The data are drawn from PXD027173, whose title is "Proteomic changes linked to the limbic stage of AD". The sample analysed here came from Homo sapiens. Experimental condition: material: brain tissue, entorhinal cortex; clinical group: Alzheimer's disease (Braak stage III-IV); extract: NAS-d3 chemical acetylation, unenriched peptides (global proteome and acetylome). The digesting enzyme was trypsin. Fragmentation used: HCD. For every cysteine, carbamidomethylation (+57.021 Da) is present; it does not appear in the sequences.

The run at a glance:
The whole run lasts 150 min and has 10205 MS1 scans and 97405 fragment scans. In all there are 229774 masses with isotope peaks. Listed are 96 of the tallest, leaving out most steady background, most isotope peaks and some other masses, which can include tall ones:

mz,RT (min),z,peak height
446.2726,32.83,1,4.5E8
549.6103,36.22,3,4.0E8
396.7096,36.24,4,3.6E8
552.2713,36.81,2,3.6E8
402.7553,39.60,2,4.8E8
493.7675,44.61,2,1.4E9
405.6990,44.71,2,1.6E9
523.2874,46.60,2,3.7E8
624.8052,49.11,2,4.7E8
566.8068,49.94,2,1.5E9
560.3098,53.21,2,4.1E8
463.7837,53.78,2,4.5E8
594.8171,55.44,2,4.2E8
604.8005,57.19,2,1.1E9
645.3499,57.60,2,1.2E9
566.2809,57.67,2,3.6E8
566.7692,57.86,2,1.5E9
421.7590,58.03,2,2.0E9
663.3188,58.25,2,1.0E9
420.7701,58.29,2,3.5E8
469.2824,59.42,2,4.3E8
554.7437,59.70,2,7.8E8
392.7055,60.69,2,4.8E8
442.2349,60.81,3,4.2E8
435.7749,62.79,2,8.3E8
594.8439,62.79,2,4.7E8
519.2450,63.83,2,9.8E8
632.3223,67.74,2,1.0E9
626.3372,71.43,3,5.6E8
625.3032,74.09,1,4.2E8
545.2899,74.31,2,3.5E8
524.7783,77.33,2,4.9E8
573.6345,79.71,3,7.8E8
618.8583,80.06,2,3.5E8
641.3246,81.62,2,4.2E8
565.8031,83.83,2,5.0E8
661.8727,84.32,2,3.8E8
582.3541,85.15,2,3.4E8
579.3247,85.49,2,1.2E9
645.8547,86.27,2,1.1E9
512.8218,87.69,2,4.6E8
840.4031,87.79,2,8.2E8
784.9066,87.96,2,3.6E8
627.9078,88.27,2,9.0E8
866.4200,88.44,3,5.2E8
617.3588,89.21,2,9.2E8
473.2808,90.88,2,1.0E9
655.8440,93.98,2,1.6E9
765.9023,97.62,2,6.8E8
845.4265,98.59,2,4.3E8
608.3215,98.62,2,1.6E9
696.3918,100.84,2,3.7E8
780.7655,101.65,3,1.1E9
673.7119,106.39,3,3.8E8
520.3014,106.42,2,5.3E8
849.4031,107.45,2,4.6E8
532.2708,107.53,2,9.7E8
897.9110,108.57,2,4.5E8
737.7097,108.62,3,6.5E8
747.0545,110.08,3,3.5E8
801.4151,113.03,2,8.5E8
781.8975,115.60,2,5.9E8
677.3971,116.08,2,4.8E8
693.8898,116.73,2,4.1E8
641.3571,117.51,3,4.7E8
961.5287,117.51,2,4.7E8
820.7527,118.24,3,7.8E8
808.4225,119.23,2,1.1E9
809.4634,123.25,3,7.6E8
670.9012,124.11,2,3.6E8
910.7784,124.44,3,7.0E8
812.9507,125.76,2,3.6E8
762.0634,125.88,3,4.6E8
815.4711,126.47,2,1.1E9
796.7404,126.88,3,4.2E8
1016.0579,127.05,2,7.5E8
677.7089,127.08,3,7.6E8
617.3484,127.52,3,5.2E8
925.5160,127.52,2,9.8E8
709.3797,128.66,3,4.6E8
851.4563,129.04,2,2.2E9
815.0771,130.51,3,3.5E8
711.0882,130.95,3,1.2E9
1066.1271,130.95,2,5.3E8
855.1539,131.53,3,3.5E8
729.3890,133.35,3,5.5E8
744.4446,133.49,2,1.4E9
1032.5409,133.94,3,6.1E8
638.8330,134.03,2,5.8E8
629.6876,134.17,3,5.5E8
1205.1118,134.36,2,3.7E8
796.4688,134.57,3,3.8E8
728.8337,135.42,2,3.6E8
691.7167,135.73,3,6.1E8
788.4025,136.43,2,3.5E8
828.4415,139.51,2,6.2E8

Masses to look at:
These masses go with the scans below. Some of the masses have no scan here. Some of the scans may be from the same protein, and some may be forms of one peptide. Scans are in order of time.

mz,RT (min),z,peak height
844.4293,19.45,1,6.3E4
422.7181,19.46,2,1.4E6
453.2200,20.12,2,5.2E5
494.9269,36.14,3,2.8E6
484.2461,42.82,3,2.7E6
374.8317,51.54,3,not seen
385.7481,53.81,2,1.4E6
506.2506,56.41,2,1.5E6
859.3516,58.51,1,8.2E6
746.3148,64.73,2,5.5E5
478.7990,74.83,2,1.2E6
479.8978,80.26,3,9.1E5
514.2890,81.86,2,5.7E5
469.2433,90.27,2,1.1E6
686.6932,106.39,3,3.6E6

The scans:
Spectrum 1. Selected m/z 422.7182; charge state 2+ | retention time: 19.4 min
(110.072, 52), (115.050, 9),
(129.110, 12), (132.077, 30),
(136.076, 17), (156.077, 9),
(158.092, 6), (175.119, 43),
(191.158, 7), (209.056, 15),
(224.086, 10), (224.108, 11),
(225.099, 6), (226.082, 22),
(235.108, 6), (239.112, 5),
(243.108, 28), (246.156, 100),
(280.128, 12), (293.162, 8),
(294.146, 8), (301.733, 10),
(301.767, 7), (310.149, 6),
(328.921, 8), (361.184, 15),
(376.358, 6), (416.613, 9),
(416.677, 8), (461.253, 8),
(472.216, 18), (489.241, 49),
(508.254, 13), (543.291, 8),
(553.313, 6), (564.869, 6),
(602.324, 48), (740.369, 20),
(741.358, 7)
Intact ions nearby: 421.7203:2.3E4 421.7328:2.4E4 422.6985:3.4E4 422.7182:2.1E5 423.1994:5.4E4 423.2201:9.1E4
Fragment assignments: 175.119 is y1+ +R; 246.156 is y2+ +A; 361.184 is y3+ +D; 489.241 is y4+ +Q; 602.324 is y5+ +I; 243.108 is b2+ +NQ; 158.092 is y1-NH3+; 472.216 is y4-NH3+; 225.099 is b2-H2O+; 226.082 is b2-NH3+
Assignment: NQIQDAR 99%

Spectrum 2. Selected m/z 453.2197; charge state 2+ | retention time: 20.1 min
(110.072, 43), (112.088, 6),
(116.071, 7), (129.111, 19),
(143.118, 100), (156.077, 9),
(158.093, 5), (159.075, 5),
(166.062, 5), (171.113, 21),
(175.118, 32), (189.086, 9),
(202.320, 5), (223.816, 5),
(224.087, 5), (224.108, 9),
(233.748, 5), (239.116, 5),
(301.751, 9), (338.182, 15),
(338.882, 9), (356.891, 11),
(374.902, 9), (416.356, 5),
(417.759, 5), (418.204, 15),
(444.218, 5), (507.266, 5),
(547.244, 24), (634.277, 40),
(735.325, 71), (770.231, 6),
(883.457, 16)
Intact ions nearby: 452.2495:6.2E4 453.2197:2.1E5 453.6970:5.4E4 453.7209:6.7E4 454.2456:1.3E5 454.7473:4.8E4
Fragment assignments: 175.118 is y1+ +R; 418.204 is y3+ +NE; 547.244 is y4+ +E; 634.277 is y5+ +S; 735.325 is y6+ +T; 171.113 is b2+ +GI; 158.093 is y1-NH3+; 143.118 is a2+; 444.218 is p-H2O++; 189.086 is TS internal; 112.088 is immonium R-NH3
Assignment: GITSENER 90%

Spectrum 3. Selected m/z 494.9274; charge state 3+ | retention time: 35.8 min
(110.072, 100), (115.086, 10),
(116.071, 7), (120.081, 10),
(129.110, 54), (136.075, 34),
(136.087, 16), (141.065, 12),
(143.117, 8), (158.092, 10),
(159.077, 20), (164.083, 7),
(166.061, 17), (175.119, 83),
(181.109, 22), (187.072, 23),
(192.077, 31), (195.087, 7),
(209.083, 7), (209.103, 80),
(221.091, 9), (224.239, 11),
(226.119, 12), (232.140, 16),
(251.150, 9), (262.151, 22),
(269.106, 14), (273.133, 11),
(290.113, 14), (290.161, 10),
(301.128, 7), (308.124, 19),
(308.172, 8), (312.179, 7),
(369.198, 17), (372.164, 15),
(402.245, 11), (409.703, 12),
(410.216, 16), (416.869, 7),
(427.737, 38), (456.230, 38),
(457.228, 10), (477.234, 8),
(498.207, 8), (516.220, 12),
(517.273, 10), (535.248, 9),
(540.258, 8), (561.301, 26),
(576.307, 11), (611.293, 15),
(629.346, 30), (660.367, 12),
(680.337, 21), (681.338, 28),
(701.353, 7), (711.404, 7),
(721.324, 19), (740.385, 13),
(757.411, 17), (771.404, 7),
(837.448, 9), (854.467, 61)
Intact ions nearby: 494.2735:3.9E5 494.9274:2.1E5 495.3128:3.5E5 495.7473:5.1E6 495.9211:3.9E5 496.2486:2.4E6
Fragment assignments: -
Assignment: no confident match

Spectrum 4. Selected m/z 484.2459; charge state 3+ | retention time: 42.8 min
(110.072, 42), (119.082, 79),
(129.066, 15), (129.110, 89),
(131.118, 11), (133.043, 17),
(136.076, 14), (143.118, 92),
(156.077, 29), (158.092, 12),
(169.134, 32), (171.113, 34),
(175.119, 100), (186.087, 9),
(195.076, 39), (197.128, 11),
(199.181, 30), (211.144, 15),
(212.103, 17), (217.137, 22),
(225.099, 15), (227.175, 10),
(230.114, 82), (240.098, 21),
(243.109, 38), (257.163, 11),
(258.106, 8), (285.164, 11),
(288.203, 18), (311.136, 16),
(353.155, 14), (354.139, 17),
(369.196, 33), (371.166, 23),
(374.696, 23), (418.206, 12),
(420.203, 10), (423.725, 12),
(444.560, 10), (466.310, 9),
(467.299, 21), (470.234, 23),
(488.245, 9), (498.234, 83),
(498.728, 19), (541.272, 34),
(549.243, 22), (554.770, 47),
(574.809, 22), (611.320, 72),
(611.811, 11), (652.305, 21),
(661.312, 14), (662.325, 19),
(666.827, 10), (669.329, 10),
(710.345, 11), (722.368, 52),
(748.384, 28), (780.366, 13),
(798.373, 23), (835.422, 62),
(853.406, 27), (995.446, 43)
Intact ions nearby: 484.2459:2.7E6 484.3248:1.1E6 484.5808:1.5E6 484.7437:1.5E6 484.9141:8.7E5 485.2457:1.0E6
Fragment assignments: 175.119 is y1+ +R; 369.196 is y3+ +GH; 611.320 is y5+ +LE; 748.384 is y6+ +H; 374.696 is y6++; 835.422 is y7+ +S; 418.206 is y7++; 995.446 is y8+ +C; 554.770 is y9++ +L; 230.114 is b2+ +TQ; 158.092 is y1-NH3+; 666.827 is y11-NH3++; 212.103 is b2-H2O+; 110.072 is immonium H; 133.043 is immonium C(cam)
Assignment: TQILCSHLEGHR 99%

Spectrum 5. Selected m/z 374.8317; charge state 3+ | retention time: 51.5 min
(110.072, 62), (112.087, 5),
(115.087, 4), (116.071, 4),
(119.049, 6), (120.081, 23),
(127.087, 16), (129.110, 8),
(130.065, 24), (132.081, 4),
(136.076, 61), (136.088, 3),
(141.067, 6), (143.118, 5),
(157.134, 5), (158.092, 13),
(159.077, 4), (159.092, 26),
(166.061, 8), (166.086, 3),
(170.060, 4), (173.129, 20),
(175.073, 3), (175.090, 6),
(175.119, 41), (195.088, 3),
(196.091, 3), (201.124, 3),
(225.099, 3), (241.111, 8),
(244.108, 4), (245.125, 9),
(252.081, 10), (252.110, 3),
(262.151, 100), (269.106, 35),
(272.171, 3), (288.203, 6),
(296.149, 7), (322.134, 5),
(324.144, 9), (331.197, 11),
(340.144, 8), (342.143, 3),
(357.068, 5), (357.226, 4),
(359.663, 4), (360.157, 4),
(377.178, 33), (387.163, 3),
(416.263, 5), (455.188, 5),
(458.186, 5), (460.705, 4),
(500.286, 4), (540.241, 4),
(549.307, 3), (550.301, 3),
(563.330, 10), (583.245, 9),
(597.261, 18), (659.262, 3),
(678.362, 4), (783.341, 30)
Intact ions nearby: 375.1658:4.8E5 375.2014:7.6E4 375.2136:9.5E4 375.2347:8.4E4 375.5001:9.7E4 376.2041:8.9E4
Fragment assignments: 175.119 is y1+ +R; 262.151 is y2+ +S; 377.178 is y3+ +D; 540.241 is y4+ +Y; 597.261 is y5+ +G; 783.341 is y6+ +W; 460.705 is y7++ +H; 340.144 is b3+ +AMH; 583.245 is b5+ +WG; 158.092 is y1-NH3+; 245.125 is y2-NH3+; 322.134 is b3-H2O+; 175.090 is a2+; 241.111 is MH-CO internal; 244.108 is WG internal; 269.106 is MH internal; 296.149 is HW-CO internal; 324.144 is HW internal; 455.188 is MHW internal; 110.072 is immonium H; 112.087 is immonium R-NH3; 136.076 is immonium Y; 159.092 is immonium W
Assignment: AMHWGYDSR 99%

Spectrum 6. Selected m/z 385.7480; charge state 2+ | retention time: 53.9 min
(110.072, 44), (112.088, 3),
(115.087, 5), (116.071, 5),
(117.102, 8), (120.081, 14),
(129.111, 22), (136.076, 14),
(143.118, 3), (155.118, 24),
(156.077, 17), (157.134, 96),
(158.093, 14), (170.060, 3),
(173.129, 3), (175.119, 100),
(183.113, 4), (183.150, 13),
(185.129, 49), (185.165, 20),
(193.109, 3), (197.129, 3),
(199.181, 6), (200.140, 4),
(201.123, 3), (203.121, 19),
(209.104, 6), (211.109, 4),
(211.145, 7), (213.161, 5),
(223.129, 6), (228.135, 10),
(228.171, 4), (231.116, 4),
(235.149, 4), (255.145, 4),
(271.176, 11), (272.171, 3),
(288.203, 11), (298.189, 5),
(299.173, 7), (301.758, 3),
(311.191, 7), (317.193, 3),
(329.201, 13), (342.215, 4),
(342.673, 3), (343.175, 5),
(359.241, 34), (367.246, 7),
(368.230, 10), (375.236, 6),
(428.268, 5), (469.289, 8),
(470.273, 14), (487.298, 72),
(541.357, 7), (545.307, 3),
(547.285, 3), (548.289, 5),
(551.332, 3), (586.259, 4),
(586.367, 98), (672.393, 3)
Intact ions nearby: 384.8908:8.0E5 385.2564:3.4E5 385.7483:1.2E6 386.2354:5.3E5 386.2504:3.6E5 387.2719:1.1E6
Fragment assignments: 175.119 is y1+ +R; 288.203 is y2+ +L; 359.241 is y3+ +A; 487.298 is y4+ +Q; 586.367 is y5+ +V; 185.129 is b2+ +AL; 158.093 is y1-NH3+; 271.176 is y2-NH3+; 342.215 is y3-NH3+; 469.289 is y4-H2O+; 470.273 is y4-NH3+; 157.134 is a2+; 185.165 is LV-CO internal; 200.140 is VQ-CO internal; 213.161 is LV internal; 228.135 is VQ internal; 299.173 is VQA internal; 112.088 is immonium R-NH3
Assignment: ALVQALR 99%

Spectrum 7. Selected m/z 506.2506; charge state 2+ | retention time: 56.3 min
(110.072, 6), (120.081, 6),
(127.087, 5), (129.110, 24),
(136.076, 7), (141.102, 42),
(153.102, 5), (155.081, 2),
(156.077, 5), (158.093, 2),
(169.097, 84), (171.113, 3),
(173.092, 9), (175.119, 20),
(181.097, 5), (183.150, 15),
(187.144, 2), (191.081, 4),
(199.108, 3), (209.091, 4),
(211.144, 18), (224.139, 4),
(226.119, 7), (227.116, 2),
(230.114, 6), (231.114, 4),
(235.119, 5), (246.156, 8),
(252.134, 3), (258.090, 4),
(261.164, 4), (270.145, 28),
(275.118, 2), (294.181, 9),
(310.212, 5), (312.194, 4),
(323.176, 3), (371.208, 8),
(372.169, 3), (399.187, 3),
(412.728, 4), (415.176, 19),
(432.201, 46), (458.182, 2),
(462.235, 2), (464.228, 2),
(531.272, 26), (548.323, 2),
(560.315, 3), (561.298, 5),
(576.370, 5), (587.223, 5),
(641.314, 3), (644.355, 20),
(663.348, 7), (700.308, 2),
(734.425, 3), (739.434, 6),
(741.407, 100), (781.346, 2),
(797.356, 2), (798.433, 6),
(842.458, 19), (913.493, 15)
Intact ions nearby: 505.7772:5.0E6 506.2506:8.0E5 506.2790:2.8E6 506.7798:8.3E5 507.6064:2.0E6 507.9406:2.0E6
Fragment assignments: 156.077 is y1+ +H; 227.116 is y2+ +A; 458.182 is y4+ +AC; 587.223 is y5+ +E; 700.308 is y6+ +L; 797.356 is y7+ +P; 399.187 is y7++; 312.194 is b3+ +LTP; 294.181 is b3-H2O+; 187.144 is a2+; 110.072 is immonium H
Assignment: LTPLEACAH 85%; or another sequence or form 15%

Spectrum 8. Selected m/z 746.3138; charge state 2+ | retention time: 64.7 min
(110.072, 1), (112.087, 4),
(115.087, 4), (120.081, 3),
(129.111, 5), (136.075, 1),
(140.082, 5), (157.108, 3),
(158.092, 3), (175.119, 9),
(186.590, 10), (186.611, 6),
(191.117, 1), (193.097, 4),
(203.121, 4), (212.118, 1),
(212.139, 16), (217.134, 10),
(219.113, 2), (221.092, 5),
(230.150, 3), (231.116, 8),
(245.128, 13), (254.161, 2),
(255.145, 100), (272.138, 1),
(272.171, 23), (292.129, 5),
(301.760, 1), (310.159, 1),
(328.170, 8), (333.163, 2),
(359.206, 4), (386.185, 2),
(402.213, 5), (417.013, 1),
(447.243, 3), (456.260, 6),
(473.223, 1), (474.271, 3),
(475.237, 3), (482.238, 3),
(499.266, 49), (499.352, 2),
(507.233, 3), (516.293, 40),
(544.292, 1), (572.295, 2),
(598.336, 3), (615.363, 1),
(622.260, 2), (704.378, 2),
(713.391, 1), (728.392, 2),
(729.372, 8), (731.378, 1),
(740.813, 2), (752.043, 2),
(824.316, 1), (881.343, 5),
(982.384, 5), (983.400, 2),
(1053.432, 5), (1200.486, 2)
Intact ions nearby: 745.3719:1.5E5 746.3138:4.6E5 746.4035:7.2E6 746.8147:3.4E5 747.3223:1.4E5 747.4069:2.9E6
Fragment assignments: 175.119 is y1+ +R; 507.233 is y4+ +ATC; 622.260 is y5+ +D; 824.316 is y7+ +SD; 881.343 is y8+ +G; 982.384 is y9+ +T; 1053.432 is y10+ +A; 1200.486 is y11+ +F; 221.092 is b2+ +GY; 292.129 is b3+ +A; 157.108 is y1-H2O+; 158.092 is y1-NH3+; 193.097 is a2+; 112.087 is immonium R-NH3; 120.081 is immonium F; 136.075 is immonium Y
Assignment: GYAFATGSDDATCR 90%

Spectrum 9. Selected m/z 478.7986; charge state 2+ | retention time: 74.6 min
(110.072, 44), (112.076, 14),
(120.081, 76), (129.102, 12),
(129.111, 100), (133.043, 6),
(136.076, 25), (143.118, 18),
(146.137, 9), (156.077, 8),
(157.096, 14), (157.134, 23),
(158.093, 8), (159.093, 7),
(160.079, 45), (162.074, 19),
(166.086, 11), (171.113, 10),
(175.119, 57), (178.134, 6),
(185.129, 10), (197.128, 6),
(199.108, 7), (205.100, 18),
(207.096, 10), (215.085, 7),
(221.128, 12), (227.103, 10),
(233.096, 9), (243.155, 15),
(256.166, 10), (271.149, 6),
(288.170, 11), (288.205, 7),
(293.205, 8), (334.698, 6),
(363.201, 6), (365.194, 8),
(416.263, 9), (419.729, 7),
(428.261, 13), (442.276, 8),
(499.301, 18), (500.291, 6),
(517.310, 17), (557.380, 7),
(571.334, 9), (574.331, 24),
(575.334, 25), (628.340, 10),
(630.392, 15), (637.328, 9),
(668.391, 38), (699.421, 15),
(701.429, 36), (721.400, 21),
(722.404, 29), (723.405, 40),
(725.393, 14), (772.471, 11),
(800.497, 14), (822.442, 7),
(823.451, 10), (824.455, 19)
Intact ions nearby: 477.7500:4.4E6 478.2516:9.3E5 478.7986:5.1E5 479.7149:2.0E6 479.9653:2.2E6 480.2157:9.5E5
Fragment assignments: 175.119 is y1+ +R; 288.205 is y2+ +L; 517.310 is y4+ +QT; 630.392 is y5+ +L; 701.429 is y6+ +A; 800.497 is y7+ +V; 157.096 is b2+ +GV; 256.166 is b3+ +V; 158.093 is y1-NH3+; 499.301 is y4-H2O+; 129.102 is a2+
Assignment: GVVALQTLR 99%
Looks chimeric with: MTFGTAGLR/2 at m/z 477.25, with 233.096 is b2+; 416.263 is y4+; 574.331 is y6+; 721.400 is y7+; 822.442 is y8+

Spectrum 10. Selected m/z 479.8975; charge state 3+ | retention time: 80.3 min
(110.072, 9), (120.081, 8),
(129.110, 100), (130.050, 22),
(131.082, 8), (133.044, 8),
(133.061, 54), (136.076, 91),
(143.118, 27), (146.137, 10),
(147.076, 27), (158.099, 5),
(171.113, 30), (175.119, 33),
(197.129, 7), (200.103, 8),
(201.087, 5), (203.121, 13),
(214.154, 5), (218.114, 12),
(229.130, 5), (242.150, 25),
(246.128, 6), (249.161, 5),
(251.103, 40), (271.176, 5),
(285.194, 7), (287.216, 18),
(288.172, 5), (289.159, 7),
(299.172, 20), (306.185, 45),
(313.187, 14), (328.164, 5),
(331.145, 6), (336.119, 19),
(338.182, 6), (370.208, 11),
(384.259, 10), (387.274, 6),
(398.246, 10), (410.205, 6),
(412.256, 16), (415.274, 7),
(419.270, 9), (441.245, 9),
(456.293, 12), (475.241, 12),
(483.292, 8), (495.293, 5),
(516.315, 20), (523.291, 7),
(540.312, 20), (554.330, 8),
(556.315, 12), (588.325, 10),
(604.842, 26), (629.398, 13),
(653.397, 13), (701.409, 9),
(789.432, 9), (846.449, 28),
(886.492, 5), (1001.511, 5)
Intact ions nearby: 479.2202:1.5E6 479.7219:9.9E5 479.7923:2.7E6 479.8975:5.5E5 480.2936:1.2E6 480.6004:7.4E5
Fragment assignments: 175.119 is y1+ +R; 338.182 is y2+ +Y; 475.241 is y3+ +H; 588.325 is y4+ +L; 701.409 is y5+ +L; 886.492 is y7+ +GQ; 1001.511 is y8+ +D; 251.103 is a2+; 299.172 is GQL internal; 412.256 is GQLL internal; 110.072 is immonium H; 136.076 is immonium Y
Assignment: DYSADGQLLHYR 99%

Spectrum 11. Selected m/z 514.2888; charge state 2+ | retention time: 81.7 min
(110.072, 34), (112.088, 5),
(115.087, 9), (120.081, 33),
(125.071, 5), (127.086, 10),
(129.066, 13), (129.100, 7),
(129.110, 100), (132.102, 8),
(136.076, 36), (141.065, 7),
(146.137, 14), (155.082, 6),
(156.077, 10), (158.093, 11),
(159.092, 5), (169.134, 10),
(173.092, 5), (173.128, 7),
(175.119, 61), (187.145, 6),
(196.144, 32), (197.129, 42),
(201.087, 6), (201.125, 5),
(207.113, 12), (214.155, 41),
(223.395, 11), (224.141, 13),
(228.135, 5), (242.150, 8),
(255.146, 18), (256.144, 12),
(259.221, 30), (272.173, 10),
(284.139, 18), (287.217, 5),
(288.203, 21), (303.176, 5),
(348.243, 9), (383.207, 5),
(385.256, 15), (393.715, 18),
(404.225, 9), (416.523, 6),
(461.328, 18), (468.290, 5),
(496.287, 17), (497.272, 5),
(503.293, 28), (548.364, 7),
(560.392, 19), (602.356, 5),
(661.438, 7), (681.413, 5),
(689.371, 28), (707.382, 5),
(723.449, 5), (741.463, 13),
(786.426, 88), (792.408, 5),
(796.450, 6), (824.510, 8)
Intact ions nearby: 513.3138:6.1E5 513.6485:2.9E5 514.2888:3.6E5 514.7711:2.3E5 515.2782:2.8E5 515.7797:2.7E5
Fragment assignments: 175.119 is y1+ +R; 404.225 is y3+ +QT; 503.293 is y4+ +V; 689.371 is y5+ +W; 786.426 is y6+ +P; 393.715 is y6++; 242.150 is b2+ +QL; 158.093 is y1-NH3+; 224.141 is b2-H2O+; 214.155 is a2+; 383.207 is PWV internal; 112.088 is immonium R-NH3; 159.092 is immonium W
Assignment: QLPWVQTR 95%

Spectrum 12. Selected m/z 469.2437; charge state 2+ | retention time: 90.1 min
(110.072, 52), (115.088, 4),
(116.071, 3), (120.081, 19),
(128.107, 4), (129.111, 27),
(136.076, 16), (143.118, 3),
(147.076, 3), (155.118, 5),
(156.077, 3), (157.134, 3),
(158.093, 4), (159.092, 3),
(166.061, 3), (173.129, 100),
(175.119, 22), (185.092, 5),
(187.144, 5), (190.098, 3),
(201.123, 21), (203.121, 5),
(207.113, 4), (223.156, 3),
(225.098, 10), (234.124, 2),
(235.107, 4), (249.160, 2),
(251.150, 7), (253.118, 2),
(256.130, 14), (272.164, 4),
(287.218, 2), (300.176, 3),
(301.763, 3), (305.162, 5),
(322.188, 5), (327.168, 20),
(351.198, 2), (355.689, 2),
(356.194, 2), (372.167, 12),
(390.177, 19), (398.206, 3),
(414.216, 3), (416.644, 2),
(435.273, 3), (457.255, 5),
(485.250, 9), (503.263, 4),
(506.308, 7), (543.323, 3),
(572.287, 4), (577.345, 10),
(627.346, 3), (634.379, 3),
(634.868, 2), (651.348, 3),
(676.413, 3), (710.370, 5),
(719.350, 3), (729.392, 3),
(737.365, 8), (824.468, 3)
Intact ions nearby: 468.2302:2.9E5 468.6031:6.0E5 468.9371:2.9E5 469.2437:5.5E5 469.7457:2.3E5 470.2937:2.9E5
Fragment assignments: 253.118 is y2+ +SF; 390.177 is y3+ +H; 503.263 is y4+ +I; 737.365 is y6+ +AY; 201.123 is b2+ +SL; 272.164 is b3+ +A; 235.107 is y2-H2O+; 372.167 is y3-H2O+; 485.250 is y4-H2O+; 719.350 is y6-H2O+; 173.129 is a2+; 223.156 is IH-CO internal; 225.098 is HS internal; 251.150 is IH internal; 414.216 is YIH internal; 110.072 is immonium H; 120.081 is immonium F; 136.076 is immonium Y
Assignment: SLAYIHSF 95%

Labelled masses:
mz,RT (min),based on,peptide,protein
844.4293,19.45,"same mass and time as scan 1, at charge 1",NQIQDAR,GNB4
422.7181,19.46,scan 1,NQIQDAR,GNB4
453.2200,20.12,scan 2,GITSENER,WFS1
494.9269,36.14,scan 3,no label,-
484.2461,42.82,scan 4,TQILCSHLEGHR,WFS1
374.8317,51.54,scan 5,AMHWGYDSR,GNB4
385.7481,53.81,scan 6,ALVQALR,PNPLA8
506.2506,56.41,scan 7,LTPLEACAH,GSK3B
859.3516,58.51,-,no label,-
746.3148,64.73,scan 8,GYAFATGSDDATCR,GNB4
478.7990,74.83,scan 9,GVVALQTLR,PNPLA8
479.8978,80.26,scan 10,DYSADGQLLHYR,ARHGAP39
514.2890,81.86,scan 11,QLPWVQTR,ARHGAP39
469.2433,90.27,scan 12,SLAYIHSF,GSK3B
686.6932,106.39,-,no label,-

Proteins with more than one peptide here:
- Scans 1, 5 and 8: 3 peptides of Guanine nucleotide-binding protein subunit beta-4 (GNB4, Q9HAV0). These scans cover residues 16-22, 60-68 and 238-251 of its 340 residues.
- Scans 2 and 4: 2 peptides of Wolframin (WFS1, O76024). These scans cover residues 154-161 and 686-697 of its 890 residues.
- Scans 6 and 9: 2 peptides of Calcium-independent phospholipase A2-gamma (PNPLA8, Q9NP80). These scans cover residues 365-371 and 454-462 of its 782 residues.
- Scans 7 and 12: 2 peptides of Glycogen synthase kinase-3 beta (GSK3B, P49841). These scans cover residues 168-175 and 329-337 of its 420 residues.
- Scans 10 and 11: 2 peptides of Rho GTPase-activating protein 39 (ARHGAP39, Q9C0H5). These scans cover residues 188-199 and 907-914 of its 1083 residues.